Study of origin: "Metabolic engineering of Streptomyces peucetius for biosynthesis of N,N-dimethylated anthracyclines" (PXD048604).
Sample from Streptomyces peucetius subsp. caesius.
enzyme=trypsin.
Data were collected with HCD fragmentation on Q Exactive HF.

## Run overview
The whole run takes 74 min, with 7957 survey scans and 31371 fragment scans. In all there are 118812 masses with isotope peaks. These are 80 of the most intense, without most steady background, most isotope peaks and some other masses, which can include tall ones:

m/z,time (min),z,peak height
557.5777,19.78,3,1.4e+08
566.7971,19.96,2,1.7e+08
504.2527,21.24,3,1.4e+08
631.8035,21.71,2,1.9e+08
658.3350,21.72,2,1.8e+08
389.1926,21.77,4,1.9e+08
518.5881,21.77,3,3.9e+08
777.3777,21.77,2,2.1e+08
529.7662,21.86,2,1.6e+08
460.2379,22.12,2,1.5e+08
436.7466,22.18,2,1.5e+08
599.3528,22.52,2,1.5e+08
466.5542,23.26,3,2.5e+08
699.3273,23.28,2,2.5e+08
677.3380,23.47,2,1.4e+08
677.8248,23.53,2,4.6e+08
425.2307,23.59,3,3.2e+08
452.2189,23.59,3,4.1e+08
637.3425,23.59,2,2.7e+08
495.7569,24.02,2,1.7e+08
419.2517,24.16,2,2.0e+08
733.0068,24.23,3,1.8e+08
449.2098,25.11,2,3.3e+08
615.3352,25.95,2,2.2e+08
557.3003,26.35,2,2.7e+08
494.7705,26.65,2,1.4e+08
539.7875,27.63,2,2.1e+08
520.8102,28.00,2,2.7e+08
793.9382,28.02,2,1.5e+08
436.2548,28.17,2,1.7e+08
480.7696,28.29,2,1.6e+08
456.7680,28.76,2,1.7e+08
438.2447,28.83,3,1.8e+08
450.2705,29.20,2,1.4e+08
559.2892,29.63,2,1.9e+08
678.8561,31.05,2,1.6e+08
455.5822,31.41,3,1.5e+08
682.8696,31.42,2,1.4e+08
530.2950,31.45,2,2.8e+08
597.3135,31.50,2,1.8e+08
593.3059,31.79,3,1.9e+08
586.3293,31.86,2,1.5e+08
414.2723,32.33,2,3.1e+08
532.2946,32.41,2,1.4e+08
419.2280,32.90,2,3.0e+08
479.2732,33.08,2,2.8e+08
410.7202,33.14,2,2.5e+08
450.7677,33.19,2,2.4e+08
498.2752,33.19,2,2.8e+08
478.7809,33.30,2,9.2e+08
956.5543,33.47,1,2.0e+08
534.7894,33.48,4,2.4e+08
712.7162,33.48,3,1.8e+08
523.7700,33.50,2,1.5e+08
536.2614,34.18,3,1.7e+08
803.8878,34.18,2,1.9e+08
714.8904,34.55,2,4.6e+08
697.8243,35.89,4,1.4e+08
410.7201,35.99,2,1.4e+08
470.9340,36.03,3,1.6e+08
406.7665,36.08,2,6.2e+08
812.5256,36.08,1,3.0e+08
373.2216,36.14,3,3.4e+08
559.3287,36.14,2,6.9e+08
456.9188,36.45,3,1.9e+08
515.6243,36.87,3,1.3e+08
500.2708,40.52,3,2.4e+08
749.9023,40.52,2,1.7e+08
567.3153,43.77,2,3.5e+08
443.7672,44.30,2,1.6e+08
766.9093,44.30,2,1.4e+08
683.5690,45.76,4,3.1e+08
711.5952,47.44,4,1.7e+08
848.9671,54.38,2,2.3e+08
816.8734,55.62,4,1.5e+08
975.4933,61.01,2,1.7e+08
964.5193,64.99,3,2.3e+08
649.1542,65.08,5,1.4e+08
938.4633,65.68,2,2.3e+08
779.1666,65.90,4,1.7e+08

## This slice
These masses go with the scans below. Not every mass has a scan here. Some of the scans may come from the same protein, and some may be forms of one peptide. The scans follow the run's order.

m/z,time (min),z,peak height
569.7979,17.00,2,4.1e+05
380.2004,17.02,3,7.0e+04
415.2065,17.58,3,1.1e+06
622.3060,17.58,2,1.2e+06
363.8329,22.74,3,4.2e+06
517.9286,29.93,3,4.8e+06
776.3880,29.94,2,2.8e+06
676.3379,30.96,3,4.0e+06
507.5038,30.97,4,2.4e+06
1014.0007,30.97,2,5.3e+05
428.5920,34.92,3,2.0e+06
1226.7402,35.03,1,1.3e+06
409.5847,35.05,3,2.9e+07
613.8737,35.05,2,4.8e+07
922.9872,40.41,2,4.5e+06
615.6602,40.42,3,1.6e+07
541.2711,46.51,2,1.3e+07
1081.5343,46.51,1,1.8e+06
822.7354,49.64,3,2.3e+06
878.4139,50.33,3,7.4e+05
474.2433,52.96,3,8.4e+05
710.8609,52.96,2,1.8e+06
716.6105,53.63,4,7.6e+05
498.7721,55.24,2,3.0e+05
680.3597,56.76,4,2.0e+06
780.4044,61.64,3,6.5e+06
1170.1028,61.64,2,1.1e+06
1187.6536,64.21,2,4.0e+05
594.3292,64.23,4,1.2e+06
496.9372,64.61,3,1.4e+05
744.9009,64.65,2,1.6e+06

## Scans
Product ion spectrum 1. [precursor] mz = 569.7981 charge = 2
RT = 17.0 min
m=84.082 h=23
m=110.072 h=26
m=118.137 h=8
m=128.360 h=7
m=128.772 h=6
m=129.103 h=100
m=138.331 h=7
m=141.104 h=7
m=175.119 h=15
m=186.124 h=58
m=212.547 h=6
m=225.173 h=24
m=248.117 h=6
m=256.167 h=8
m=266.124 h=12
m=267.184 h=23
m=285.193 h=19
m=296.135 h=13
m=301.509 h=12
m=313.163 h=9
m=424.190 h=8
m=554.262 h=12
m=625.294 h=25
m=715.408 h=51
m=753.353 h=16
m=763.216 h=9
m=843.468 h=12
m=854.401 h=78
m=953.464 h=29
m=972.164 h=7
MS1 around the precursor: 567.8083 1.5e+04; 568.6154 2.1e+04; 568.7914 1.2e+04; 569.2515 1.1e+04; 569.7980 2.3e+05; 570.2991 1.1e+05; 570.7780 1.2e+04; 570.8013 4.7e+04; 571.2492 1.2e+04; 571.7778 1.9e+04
Best candidate: GKVTQASYER, 0.99
Protein: Aminopeptidase N (pepN, A0ABY6I5E3)
Annotation: 175.12 = y1; 554.26 = y4; 625.29 = y5; 753.35 = y6; 854.40 = y7; 953.46 = y8; 186.12 = b2; 285.19 = b3; 267.18 = b3-H2O; 84.08 = imm K-NH3

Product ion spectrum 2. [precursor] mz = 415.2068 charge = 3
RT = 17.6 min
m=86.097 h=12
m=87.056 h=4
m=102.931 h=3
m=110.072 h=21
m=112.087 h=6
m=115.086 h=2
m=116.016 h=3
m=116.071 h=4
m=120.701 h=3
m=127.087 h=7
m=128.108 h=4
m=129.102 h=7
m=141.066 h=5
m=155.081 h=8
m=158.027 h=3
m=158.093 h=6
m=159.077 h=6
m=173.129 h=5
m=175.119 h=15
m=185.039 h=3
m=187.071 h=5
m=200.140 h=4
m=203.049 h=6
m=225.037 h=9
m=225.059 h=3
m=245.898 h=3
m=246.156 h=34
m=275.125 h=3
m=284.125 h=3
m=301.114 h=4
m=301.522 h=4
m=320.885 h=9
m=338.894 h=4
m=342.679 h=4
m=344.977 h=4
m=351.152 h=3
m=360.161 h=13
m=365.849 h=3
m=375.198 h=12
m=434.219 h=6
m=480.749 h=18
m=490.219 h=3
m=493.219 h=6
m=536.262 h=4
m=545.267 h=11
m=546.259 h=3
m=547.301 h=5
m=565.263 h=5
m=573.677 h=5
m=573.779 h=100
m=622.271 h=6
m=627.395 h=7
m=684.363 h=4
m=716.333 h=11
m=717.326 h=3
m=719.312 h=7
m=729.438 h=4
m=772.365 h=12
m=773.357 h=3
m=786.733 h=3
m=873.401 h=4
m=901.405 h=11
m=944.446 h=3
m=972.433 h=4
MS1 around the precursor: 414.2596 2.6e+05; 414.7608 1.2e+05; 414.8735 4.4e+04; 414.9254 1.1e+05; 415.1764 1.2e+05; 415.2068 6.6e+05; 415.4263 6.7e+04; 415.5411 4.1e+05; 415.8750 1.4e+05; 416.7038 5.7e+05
Best candidate: PGENLSRDEAR, 0.99
Protein: Aminopeptidase N (pepN, A0ABY6I5E3)
Annotation: 175.12 = y1; 246.16 = y2; 375.20 = y3; 490.22 = y4; 480.75 = y8++; 545.27 = y9++; 573.78 = y10++; 155.08 = b2; 284.13 = b3; 158.09 = y1-NH3; 716.33 = y6-NH3; 536.26 = y9-H2O++; 565.26 = y10-NH3++; 127.09 = a2; 159.08 = int GE-CO; 187.07 = int GE; 301.11 = int GEN; 86.10 = imm L/I; 87.06 = imm N; 112.09 = imm R-NH3

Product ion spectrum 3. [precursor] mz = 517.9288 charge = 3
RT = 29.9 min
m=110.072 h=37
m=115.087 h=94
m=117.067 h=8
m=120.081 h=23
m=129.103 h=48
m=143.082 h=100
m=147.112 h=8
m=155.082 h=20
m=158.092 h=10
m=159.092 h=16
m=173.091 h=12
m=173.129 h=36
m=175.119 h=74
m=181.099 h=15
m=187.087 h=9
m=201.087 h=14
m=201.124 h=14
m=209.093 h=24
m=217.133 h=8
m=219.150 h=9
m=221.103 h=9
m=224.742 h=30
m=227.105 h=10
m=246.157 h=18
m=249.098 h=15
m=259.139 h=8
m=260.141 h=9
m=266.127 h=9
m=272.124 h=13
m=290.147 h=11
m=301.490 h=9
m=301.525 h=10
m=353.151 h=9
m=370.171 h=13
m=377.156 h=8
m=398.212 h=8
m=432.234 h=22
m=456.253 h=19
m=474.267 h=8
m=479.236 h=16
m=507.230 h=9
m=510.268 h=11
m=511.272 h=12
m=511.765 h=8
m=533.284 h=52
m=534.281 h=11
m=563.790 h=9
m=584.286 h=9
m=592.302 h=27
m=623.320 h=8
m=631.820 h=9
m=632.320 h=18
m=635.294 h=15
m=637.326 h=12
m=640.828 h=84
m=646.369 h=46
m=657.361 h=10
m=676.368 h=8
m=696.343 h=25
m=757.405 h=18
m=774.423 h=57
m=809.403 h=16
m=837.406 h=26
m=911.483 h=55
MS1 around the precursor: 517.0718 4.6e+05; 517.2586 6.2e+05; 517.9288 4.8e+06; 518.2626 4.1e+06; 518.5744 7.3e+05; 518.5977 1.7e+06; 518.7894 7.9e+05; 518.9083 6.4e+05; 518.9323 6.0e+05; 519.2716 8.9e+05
Best candidate: AAEPGSQHQLTWAR, 0.99
Protein: Aminopeptidase N (pepN, A0ABY6I5E3)
Annotation: 175.12 = y1; 246.16 = y2; 432.23 = y3; 533.28 = y4; 646.37 = y5; 774.42 = y6; 911.48 = y7; 563.79 = y9++; 592.30 = y10++; 640.83 = y11++; 143.08 = b2; 272.12 = b3; 158.09 = y1-NH3; 757.41 = y6-NH3; 511.27 = y8-H2O++; 511.77 = y8-NH3++; 631.82 = y11-H2O++; 632.32 = y11-NH3++; 696.34 = y12-H2O++; 115.09 = a2; 155.08 = int PG; 173.09 = int AE-CO; 201.09 = int AE; 209.09 = int EP-H2O; 227.11 = int EP; 266.13 = int QH; 370.17 = int PGSQ; 507.23 = int PGSQH; 110.07 = imm H; 159.09 = imm W

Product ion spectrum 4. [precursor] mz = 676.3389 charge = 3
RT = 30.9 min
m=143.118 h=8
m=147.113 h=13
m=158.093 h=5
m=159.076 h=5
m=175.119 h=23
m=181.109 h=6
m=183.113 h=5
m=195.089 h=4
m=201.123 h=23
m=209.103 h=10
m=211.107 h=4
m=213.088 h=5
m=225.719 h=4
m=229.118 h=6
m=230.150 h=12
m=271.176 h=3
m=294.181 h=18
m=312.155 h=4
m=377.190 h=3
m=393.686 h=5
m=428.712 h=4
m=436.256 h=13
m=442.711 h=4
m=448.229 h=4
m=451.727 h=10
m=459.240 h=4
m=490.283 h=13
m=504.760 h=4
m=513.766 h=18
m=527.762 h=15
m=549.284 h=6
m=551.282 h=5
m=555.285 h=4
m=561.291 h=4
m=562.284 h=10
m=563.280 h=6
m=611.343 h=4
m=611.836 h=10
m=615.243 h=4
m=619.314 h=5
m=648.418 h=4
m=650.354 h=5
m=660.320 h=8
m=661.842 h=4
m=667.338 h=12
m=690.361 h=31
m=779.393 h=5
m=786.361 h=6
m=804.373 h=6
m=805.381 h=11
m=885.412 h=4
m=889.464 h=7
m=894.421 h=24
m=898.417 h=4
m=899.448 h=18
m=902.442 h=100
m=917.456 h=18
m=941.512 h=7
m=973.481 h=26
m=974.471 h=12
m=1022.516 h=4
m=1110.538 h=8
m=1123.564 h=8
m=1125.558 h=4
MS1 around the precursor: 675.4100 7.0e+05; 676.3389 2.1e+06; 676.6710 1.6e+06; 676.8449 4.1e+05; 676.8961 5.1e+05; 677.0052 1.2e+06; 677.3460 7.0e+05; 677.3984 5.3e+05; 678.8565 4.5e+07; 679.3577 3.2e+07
Best candidate: GLSHGHAGSLHAPDAEMALR, 0.99
Annotation: 175.12 = y1; 490.28 = y4; 619.31 = y5; 690.36 = y6; 805.38 = y7; 902.44 = y8; 451.73 = y8++; 973.48 = y9; 1110.54 = y10; 660.32 = b7; 804.37 = b9; 917.46 = b10; 459.24 = b10++; 527.76 = b11++; 1125.56 = b12; 563.28 = b12++; 158.09 = y1-NH3; 271.18 = y2-NH3; 442.71 = y8-H2O++; 779.39 = y15-H2O++; 377.19 = b4-H2O; 786.36 = b9-H2O; 393.69 = b9-H2O++; 899.45 = b10-H2O; 143.12 = a2; 230.15 = a3; 889.46 = a10; 181.11 = int HA-CO; 183.11 = int LS-H2O; 195.09 = int HG; 201.12 = int LS; 209.10 = int HA; 213.09 = int PD; 615.24 = int PDAEMA

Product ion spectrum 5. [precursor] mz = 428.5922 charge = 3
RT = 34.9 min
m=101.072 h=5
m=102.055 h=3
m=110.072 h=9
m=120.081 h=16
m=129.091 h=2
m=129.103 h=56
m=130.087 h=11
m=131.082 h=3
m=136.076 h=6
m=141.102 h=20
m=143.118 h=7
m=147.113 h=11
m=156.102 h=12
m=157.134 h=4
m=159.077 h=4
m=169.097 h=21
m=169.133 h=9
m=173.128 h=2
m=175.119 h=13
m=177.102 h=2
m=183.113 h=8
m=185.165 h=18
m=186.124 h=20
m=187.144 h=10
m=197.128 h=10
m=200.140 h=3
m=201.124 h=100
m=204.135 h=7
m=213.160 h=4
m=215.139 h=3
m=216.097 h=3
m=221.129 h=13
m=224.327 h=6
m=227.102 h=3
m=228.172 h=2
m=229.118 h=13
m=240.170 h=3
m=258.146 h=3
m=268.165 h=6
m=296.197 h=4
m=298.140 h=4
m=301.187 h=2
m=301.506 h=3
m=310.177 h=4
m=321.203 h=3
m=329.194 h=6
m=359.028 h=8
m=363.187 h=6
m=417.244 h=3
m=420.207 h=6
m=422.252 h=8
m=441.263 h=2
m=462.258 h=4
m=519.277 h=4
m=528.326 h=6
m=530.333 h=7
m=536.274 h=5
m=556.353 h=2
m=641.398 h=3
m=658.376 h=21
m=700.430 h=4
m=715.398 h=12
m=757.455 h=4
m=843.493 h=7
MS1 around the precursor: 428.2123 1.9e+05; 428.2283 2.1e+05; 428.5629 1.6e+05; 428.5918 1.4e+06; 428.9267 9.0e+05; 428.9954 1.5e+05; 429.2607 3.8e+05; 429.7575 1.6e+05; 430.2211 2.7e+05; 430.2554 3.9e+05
Best candidate: DILVK[Carbamidomethyl]PVVSEK, 0.70
Annotation: 147.11 = y1; 363.19 = y3; 462.26 = y4; 658.38 = y6; 843.49 = y7; 422.25 = y7++; 528.33 = y9++; 229.12 = b2; 129.10 = y1-H2O; 130.09 = y1-NH3; 258.15 = y2-H2O; 201.12 = a2; 296.20 = int PVV; 102.06 = imm E

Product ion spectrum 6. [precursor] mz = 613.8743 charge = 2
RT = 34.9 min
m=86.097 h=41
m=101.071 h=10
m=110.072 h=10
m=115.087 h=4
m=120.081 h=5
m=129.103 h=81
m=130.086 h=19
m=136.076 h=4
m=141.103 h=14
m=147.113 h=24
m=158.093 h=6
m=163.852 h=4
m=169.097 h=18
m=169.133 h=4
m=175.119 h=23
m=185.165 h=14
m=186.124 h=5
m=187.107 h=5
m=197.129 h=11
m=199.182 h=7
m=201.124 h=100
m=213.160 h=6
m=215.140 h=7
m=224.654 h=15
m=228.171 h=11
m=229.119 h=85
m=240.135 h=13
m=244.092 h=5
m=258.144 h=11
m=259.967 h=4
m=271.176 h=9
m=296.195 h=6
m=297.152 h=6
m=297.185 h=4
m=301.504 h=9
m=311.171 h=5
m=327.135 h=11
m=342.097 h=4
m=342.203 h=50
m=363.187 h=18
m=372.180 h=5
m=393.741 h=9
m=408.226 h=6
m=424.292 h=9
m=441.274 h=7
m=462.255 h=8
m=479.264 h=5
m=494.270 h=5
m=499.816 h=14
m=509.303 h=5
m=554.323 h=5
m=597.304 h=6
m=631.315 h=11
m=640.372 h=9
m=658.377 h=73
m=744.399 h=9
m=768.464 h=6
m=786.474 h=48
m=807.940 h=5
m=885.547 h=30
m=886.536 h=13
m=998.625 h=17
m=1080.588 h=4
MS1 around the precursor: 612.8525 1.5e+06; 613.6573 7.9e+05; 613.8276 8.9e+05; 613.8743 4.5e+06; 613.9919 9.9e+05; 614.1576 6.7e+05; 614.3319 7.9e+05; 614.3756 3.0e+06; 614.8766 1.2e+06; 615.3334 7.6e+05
Best candidate: DILVKPVVSEK, 0.99
Annotation: 147.11 = y1; 363.19 = y3; 462.26 = y4; 658.38 = y6; 786.47 = y7; 393.74 = y7++; 885.55 = y8; 998.63 = y9; 499.82 = y9++; 229.12 = b2; 342.20 = b3; 441.27 = b4; 129.10 = y1-H2O; 130.09 = y1-NH3; 258.14 = y2-H2O; 640.37 = y6-H2O; 768.46 = y7-H2O; 201.12 = a2; 169.10 = int VS-H2O; 169.13 = int PV-CO; 185.17 = int LV-CO; 187.11 = int VS; 197.13 = int PV; 213.16 = int LV; 228.17 = int VK; 296.20 = int PVV; 424.29 = int VKPV; 86.10 = imm L/I

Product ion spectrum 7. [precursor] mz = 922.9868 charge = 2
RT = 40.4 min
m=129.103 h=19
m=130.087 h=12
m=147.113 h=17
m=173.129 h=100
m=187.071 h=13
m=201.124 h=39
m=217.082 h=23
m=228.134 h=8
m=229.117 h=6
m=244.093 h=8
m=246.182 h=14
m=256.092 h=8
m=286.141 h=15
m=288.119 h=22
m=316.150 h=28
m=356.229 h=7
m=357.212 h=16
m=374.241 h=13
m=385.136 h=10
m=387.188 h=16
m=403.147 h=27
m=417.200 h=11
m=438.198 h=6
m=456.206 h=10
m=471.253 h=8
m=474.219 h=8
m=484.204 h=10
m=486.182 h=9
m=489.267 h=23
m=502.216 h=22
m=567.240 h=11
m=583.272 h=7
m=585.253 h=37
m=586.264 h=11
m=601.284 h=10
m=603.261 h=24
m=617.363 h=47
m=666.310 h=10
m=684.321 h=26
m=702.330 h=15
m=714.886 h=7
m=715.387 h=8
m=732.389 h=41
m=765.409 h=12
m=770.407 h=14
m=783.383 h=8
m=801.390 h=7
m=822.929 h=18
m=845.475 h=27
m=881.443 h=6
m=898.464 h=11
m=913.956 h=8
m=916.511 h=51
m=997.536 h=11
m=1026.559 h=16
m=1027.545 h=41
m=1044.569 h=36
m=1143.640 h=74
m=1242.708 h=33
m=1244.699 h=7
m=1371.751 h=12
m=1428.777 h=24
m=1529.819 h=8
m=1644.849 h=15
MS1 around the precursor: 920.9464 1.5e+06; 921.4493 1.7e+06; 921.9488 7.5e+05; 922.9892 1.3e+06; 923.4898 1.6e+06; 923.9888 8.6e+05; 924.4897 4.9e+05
Best candidate: TVDTGEVVQAIDKDQVK, 0.99
Annotation: 147.11 = y1; 246.18 = y2; 374.24 = y3; 489.27 = y4; 617.36 = y5; 732.39 = y6; 845.48 = y7; 916.51 = y8; 1044.57 = y9; 1143.64 = y10; 1242.71 = y11; 1371.75 = y12; 1428.78 = y13; 714.89 = y13++; 1529.82 = y14; 765.41 = y14++; 1644.85 = y15; 822.93 = y15++; 201.12 = b2; 316.15 = b3; 417.20 = b4; 474.22 = b5; 603.26 = b6; 702.33 = b7; 129.10 = y1-H2O; 130.09 = y1-NH3; 356.23 = y3-H2O; 357.21 = y3-NH3; 471.25 = y4-H2O; 1026.56 = y9-H2O; 1027.55 = y9-NH3; 456.21 = b5-H2O; 585.25 = b6-H2O; 684.32 = b7-H2O; 783.38 = b8-H2O; 173.13 = a2; 187.07 = int GE; 217.08 = int DT; 228.13 = int VQ; 229.12 = int EV; 244.09 = int DQ; 286.14 = int GEV; 288.12 = int TGE; 387.19 = int TGEV; 403.15 = int DTGE; 715.39 = y13++ M+1

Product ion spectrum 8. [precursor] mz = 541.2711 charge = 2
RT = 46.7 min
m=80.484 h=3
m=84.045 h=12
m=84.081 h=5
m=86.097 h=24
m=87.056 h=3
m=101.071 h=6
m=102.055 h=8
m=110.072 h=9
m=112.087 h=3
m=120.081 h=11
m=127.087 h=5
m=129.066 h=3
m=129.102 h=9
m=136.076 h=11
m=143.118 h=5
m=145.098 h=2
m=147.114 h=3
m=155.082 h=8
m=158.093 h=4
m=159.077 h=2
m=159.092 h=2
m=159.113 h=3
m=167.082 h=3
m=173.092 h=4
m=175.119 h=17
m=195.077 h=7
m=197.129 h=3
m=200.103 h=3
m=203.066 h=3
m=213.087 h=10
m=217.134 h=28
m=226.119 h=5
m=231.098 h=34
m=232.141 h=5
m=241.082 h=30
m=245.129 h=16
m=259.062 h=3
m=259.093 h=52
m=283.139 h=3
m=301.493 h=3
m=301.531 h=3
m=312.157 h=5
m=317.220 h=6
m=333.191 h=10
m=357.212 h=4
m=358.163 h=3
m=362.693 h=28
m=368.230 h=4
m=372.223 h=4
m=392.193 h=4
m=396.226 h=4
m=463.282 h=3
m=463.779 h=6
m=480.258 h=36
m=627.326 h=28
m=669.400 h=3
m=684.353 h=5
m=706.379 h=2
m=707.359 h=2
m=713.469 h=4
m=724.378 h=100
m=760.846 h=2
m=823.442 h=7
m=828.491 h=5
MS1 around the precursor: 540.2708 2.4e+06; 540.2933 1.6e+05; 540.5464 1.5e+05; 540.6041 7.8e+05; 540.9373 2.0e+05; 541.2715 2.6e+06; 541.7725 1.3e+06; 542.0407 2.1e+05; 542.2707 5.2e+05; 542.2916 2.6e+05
Best candidate: EEVPFFTGR, 0.99
Annotation: 175.12 = y1; 232.14 = y2; 333.19 = y3; 480.26 = y4; 627.33 = y5; 724.38 = y6; 362.69 = y6++; 823.44 = y7; 259.09 = b2; 358.16 = b3; 158.09 = y1-NH3; 707.36 = y6-NH3; 241.08 = b2-H2O; 102.06 = a1; 231.10 = a2; 159.08 = int TG; 197.13 = int VP; 217.13 = int PF-CO; 245.13 = int PF; 84.05 = imm E-H2O; 112.09 = imm R-NH3; 120.08 = imm F

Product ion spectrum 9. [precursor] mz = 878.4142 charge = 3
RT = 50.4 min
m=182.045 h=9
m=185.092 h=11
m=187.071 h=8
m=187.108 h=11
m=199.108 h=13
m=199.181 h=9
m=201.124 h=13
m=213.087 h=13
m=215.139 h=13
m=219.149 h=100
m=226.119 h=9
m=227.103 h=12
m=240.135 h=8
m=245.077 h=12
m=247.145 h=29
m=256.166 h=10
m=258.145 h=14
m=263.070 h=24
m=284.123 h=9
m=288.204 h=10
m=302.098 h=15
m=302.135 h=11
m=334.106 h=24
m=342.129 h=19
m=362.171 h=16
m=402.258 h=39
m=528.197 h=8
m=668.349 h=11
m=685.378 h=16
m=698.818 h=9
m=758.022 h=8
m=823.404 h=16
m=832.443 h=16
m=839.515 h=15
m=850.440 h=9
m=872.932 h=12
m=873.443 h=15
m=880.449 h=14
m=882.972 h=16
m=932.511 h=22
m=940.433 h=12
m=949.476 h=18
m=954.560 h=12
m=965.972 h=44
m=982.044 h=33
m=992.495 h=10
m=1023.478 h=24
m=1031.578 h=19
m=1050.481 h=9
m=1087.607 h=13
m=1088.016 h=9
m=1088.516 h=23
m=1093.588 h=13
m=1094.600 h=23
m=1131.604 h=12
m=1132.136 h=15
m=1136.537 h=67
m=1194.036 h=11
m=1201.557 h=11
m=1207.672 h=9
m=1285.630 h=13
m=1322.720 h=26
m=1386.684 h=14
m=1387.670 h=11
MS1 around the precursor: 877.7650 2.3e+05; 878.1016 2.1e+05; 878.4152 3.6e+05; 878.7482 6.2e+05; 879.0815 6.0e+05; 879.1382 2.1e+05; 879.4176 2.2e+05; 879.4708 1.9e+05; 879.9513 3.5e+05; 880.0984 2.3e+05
Best candidate: FVDPEDGEVYLYTQYEPADARR, 0.90
Protein: Aminopeptidase N (pepN, A0ABY6I5E3)
Annotation: 402.26 = y3; 685.38 = y6; 823.40 = y13++; 872.93 = y14++; 965.97 = y16++; 1023.48 = y17++; 1088.02 = y18++; 1136.54 = y19++; 758.02 = y19+++; 1194.04 = y20++; 247.15 = b2; 362.17 = b3; 668.35 = y6-NH3; 1088.52 = y9-NH3; 219.15 = a2; 284.12 = int PAD; 302.10 = int EDG; 342.13 = int DPE; 528.20 = int PEDGE

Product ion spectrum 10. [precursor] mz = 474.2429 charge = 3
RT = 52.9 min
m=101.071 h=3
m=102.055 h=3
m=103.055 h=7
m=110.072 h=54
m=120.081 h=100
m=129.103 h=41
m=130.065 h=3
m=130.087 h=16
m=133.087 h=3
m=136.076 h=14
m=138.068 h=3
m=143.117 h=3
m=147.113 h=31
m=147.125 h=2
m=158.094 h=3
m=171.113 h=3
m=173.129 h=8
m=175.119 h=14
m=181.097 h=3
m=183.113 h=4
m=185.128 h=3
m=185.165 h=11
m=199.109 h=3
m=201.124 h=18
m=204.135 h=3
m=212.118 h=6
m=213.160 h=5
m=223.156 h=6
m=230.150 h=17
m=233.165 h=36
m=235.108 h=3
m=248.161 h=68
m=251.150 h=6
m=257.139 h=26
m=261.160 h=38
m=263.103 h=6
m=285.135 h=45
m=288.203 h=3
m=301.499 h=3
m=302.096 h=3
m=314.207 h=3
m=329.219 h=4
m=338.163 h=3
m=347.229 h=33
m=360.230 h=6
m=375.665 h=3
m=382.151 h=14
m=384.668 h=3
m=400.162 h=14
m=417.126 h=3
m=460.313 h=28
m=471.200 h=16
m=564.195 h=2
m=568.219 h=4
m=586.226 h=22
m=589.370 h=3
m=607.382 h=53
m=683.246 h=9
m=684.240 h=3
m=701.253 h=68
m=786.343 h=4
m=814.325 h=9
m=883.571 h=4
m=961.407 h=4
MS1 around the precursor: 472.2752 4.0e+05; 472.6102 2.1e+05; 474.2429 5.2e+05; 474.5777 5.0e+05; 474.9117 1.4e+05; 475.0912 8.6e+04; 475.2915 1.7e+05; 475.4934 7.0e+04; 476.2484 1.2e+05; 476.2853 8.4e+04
Best candidate: HFDADDIFLVTK, 0.99
Protein: Aminopeptidase N (pepN, A0ABY6I5E3)
Annotation: 147.11 = y1; 248.16 = y2; 347.23 = y3; 460.31 = y4; 607.38 = y5; 285.14 = b2; 400.16 = b3; 471.20 = b4; 586.23 = b5; 701.25 = b6; 961.41 = b8; 129.10 = y1-H2O; 130.09 = y1-NH3; 230.15 = y2-H2O; 329.22 = y3-H2O; 589.37 = y5-H2O; 382.15 = b3-H2O; 568.22 = b5-H2O; 683.25 = b6-H2O; 257.14 = a2; 173.13 = int VT-CO; 183.11 = int VT-H2O; 185.17 = int LV-CO; 201.12 = int VT; 213.16 = int LV; 233.17 = int IF-CO; 235.11 = int FD-CO; 261.16 = int IF; 263.10 = int FD; 302.10 = int DAD; 314.21 = int LVT; 360.23 = int FLV; 417.13 = int DADD; 110.07 = imm H; 120.08 = imm F

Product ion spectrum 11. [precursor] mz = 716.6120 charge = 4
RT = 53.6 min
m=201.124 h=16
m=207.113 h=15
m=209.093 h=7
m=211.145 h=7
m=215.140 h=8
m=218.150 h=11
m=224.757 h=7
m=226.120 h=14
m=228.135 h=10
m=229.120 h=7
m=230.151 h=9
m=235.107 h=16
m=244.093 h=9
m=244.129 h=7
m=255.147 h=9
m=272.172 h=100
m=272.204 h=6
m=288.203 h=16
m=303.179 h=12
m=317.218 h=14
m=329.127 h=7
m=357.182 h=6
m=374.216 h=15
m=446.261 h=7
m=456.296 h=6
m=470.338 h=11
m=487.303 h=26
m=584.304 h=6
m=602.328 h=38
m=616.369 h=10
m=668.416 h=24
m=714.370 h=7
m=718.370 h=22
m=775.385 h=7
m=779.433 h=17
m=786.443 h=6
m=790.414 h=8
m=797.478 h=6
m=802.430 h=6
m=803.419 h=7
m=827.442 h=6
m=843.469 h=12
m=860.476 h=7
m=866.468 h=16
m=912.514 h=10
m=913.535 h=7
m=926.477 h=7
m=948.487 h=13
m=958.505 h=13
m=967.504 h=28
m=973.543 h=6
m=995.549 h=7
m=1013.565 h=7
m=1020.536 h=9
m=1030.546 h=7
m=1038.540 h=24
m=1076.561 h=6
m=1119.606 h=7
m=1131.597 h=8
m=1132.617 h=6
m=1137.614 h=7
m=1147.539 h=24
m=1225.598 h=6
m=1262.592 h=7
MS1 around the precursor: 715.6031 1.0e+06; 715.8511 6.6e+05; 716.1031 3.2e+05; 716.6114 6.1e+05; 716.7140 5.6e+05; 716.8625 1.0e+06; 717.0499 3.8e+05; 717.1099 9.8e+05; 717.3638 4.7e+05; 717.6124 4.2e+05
Best candidate: YATKPGTATGVADFGGMTVATSYEGIVAK, 0.90
Annotation: 218.15 = y2; 317.22 = y3; 616.37 = y6; 779.43 = y7; 866.47 = y8; 967.50 = y9; 1038.54 = y10; 1137.61 = y11; 235.11 = b2; 790.41 = b8; 948.49 = b10; 201.12 = y2-NH3; 1020.54 = y10-H2O; 1119.61 = y11-H2O; 207.11 = a2; 228.14 = int GVA

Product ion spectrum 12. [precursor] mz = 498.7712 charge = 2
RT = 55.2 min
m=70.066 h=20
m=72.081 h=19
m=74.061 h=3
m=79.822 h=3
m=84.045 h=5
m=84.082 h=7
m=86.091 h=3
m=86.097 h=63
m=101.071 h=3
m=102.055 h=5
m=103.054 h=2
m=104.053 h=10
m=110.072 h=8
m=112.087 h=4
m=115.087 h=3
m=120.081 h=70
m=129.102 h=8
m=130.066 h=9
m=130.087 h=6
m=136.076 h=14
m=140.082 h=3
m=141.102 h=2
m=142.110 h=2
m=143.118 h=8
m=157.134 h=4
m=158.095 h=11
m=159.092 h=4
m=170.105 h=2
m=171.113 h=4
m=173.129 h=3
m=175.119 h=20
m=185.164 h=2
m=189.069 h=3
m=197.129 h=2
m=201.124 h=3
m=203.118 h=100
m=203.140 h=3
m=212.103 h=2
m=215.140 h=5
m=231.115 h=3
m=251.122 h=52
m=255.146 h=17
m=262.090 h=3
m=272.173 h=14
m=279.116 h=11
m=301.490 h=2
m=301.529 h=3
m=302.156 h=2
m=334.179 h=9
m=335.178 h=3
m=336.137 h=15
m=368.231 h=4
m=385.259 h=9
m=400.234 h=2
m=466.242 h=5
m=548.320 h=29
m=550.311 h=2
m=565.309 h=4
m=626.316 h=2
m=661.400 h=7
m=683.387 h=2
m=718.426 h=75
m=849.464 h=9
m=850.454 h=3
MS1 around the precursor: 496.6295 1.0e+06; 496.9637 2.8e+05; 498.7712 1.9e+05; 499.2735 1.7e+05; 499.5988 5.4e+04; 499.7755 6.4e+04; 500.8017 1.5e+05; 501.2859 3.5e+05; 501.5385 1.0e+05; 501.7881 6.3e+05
Best candidate: FMGLYLPR, 0.99
Protein: FtsW/RodA/SpoVE family cell cycle protein (OGH68_18775, A0ABY6IC56)
Annotation: 175.12 = y1; 272.17 = y2; 385.26 = y3; 548.32 = y4; 661.40 = y5; 718.43 = y6; 849.46 = y7; 279.12 = b2; 336.14 = b3; 158.10 = y1-NH3; 255.15 = y2-NH3; 368.23 = y3-NH3; 251.12 = a2; 143.12 = int GL-CO; 171.11 = int GL; 189.07 = int MG; 302.16 = int MGL; 334.18 = int GLY; 70.07 = imm P; 86.10 = imm L/I; 104.05 = imm M; 112.09 = imm R-NH3; 120.08 = imm F; 136.08 = imm Y

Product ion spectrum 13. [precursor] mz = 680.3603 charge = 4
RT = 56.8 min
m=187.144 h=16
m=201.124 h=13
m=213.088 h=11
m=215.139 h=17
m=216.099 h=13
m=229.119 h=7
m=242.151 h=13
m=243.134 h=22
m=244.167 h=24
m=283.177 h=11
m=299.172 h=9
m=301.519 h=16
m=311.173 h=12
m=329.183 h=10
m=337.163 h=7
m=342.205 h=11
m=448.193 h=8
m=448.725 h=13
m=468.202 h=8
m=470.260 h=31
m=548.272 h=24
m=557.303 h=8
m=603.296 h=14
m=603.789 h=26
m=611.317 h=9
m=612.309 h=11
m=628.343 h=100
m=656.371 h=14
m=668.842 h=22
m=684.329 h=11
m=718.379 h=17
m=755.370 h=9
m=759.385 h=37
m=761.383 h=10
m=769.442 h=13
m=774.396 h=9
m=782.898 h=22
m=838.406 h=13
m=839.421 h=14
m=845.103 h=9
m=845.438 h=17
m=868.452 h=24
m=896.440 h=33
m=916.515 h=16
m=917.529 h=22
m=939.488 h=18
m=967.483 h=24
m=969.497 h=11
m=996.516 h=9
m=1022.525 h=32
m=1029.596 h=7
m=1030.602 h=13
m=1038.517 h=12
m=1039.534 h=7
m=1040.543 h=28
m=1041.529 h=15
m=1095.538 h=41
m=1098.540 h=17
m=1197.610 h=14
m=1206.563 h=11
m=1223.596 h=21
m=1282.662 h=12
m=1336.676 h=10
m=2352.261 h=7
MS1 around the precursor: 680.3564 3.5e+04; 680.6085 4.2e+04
Best candidate: AISERVPDATLEVIQGAAHMPNLER via the M+1 peak, 0.99
Annotation: 628.34 = y5; 759.39 = y6; 896.44 = y7; 448.73 = y7++; 967.48 = y8; 1038.52 = y9; 1095.54 = y10; 548.27 = y10++; 1223.60 = y11; 612.31 = y11++; 1336.68 = y12; 668.84 = y12++; 718.38 = y13++; 782.90 = y14++; 845.10 = y23+++; 557.30 = b5; 656.37 = b6; 868.45 = b8; 939.49 = b9; 1040.54 = b10; 1282.66 = b12; 611.32 = y5-NH3; 1206.56 = y11-NH3; 603.30 = y11-H2O++; 603.79 = y11-NH3++; 774.40 = y14-NH3++; 1022.53 = b10-H2O; 244.17 = a3; 187.14 = int TL-CO; 201.12 = int IS; 213.09 = int PD; 215.14 = int TL; 229.12 = int EV; 242.15 = int IQ; 243.13 = int LE; 299.17 = int IQG; 337.16 = int GAAH; 342.21 = int LEV; 470.26 = int EVIQ; 845.44 = y23+++ M+1

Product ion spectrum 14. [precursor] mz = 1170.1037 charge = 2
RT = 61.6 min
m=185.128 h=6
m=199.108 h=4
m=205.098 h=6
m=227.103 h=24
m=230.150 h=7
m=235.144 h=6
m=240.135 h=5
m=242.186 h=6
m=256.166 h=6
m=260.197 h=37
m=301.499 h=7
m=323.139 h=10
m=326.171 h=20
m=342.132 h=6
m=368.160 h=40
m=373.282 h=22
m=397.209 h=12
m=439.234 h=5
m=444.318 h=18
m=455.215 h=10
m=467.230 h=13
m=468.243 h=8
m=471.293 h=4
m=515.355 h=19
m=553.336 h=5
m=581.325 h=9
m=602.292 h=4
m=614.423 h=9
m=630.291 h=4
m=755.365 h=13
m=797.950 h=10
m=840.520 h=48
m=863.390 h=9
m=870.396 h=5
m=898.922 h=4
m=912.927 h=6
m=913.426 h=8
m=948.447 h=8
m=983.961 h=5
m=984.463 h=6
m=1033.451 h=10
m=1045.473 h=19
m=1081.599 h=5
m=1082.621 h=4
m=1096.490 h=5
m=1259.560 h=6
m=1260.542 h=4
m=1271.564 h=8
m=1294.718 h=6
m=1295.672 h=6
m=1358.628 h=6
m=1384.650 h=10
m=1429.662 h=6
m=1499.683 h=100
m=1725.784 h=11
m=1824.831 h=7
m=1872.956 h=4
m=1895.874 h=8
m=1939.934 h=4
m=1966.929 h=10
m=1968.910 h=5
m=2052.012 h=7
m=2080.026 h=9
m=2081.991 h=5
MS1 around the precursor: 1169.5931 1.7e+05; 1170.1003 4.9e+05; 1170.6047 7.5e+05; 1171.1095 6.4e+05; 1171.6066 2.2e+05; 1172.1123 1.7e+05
Best candidate: GFYVYDSGRPELDPEVAALLK, 0.99
Annotation: 260.20 = y2; 373.28 = y3; 444.32 = y4; 515.36 = y5; 614.42 = y6; 840.52 = y8; 1294.72 = y12; 797.95 = y15++; 1872.96 = y17; 205.10 = b2; 368.16 = b3; 467.23 = b4; 630.29 = b5; 1045.47 = b9; 1271.56 = b11; 1384.65 = b12; 1499.68 = b13; 1725.78 = b15; 863.39 = b15++; 1824.83 = b16; 912.93 = b16++; 1895.87 = b17; 948.45 = b17++; 1966.93 = b18; 983.96 = b18++; 2080.03 = b19; 242.19 = y2-H2O; 439.23 = a4; 2052.01 = a19; 185.13 = int AL; 199.11 = int PE-CO; 227.10 = int PE; 256.17 = int AAL; 326.17 = int LDP; 342.13 = int DPE; 397.21 = int PEVA; 455.22 = int PELD; 468.24 = int PEVAA; 913.43 = b16++ M+1; 984.46 = b18++ M+1

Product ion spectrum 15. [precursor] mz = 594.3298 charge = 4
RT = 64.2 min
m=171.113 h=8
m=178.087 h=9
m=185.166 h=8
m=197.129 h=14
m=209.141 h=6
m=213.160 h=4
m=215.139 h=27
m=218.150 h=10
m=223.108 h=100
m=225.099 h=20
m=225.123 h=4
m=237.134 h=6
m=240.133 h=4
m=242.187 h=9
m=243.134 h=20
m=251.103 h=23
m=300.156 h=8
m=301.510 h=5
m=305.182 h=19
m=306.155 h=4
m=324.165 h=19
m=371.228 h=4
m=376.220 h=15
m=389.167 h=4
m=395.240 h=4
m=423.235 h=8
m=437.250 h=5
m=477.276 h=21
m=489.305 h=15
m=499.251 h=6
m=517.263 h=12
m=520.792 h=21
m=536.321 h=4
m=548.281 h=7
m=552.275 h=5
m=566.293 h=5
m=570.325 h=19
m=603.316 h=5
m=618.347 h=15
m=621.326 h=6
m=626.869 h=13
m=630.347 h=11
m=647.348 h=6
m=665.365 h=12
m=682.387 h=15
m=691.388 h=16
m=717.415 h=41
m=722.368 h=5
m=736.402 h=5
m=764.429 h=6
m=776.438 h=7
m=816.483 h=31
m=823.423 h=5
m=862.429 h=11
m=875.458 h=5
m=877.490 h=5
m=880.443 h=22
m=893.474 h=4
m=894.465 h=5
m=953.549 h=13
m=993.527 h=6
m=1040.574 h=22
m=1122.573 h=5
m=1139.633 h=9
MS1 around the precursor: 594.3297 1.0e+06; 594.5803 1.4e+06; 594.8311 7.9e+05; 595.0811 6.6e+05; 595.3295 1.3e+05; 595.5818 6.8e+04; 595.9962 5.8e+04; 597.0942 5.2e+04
Best candidate: SYLKETTGIEIVSHVVELASAK, 0.99
Annotation: 218.15 = y2; 305.18 = y3; 376.22 = y4; 489.31 = y5; 618.35 = y6; 717.42 = y7; 816.48 = y8; 953.55 = y9; 477.28 = y9++; 1040.57 = y10; 520.79 = y10++; 570.33 = y11++; 626.87 = y12++; 691.39 = y13++; 776.44 = y15++; 877.49 = y17++; 251.10 = b2; 621.33 = b5; 722.37 = b6; 823.42 = b7; 880.44 = b8; 993.53 = b9; 1122.57 = b10; 682.39 = y13-H2O++; 603.32 = b5-H2O; 862.43 = b8-H2O; 223.11 = a2; 171.11 = int GI; 185.17 = int IV-CO; 209.14 = int HV-CO; 213.16 = int IV; 215.14 = int IE-CO; 225.10 = int SH; 225.12 = int IE-H2O; 237.13 = int HV; 242.19 = int LK; 243.13 = int IE; 300.16 = int GIE; 306.16 = int VSH-H2O; 324.17 = int VSH; 371.23 = int LKE; 389.17 = int ETTG; 423.24 = int VSHV; 437.25 = int IVSH

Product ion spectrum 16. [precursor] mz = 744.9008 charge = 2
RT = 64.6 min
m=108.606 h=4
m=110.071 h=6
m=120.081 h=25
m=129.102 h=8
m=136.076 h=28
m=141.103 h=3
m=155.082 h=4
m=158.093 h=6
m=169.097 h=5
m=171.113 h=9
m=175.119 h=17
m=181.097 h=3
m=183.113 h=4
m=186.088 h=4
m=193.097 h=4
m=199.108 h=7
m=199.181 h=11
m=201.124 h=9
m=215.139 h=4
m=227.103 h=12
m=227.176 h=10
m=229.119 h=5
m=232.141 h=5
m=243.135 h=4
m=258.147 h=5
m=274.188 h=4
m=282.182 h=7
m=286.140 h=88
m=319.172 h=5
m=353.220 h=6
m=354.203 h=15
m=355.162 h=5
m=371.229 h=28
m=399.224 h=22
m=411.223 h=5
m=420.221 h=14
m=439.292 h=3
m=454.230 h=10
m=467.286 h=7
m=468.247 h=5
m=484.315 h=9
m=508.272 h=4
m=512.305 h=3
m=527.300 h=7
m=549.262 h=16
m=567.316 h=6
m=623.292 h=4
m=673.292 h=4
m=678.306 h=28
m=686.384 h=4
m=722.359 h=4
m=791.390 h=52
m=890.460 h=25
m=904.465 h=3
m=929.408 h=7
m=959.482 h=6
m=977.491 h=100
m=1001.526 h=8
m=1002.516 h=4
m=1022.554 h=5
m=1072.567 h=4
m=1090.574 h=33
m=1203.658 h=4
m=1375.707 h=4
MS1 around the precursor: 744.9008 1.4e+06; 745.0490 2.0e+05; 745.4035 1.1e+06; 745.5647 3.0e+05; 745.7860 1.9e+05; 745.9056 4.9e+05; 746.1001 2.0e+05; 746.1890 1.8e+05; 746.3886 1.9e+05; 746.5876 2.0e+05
Best candidate: LGDLLSVLEETSGR, 0.99
Protein: Aminopeptidase N (pepN, A0ABY6I5E3)
Annotation: 175.12 = y1; 232.14 = y2; 319.17 = y3; 420.22 = y4; 549.26 = y5; 678.31 = y6; 791.39 = y7; 890.46 = y8; 977.49 = y9; 1090.57 = y10; 1203.66 = y11; 1375.71 = y13; 171.11 = b2; 286.14 = b3; 399.22 = b4; 512.31 = b5; 158.09 = y1-NH3; 959.48 = y9-H2O; 1072.57 = y10-H2O; 258.15 = a3; 371.23 = a4; 484.32 = a5; 183.11 = int LS-H2O; 199.18 = int LL-CO; 201.12 = int LS; 215.14 = int LE-CO; 227.18 = int LL; 229.12 = int DL; 243.14 = int LE

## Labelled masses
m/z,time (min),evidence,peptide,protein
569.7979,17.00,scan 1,GKVTQASYER,pepN
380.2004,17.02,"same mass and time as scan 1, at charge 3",GKVTQASYER,pepN
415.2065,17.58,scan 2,PGENLSRDEAR,pepN
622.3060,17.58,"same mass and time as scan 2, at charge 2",PGENLSRDEAR,pepN
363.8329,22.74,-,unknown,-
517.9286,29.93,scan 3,AAEPGSQHQLTWAR,pepN
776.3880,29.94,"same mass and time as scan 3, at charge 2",AAEPGSQHQLTWAR,pepN
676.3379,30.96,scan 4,GLSHGHAGSLHAPDAEMALR,-
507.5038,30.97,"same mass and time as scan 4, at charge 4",GLSHGHAGSLHAPDAEMALR,-
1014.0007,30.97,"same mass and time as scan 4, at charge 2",GLSHGHAGSLHAPDAEMALR,-
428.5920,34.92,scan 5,DILVK[Carbamidomethyl]PVVSEK (uncertain),-
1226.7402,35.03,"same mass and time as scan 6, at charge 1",DILVKPVVSEK,-
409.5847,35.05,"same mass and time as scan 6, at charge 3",DILVKPVVSEK,-
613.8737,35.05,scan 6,DILVKPVVSEK,-
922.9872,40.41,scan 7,TVDTGEVVQAIDKDQVK,-
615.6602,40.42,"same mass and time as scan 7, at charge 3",TVDTGEVVQAIDKDQVK,-
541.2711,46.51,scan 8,EEVPFFTGR,-
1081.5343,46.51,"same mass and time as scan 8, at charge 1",EEVPFFTGR,-
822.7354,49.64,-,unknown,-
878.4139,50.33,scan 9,FVDPEDGEVYLYTQYEPADARR,pepN
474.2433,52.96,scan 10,HFDADDIFLVTK,pepN
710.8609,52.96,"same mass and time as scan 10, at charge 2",HFDADDIFLVTK,pepN
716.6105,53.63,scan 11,YATKPGTATGVADFGGMTVATSYEGIVAK,-
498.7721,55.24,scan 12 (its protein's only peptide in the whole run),FMGLYLPR,FtsW/RodA/SpoVE family cell cycle protein (A0ABY6IC56) (rests on one peptide)
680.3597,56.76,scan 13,AISERVPDATLEVIQGAAHMPNLER via the M+1 peak,-
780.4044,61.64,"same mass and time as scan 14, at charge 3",GFYVYDSGRPELDPEVAALLK,-
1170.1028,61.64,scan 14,GFYVYDSGRPELDPEVAALLK,-
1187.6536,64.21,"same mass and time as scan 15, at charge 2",SYLKETTGIEIVSHVVELASAK,-
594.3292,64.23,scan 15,SYLKETTGIEIVSHVVELASAK,-
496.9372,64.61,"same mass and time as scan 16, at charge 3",LGDLLSVLEETSGR,pepN
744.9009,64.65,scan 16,LGDLLSVLEETSGR,pepN

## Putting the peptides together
- Scans 1, 2, 3, 9, 10 and 16: 6 peptides of Aminopeptidase N (pepN, A0ABY6I5E3). These scans cover residues 2-12, 121-142, 234-245, 293-302, 432-445 and 643-656 of its 853 residues.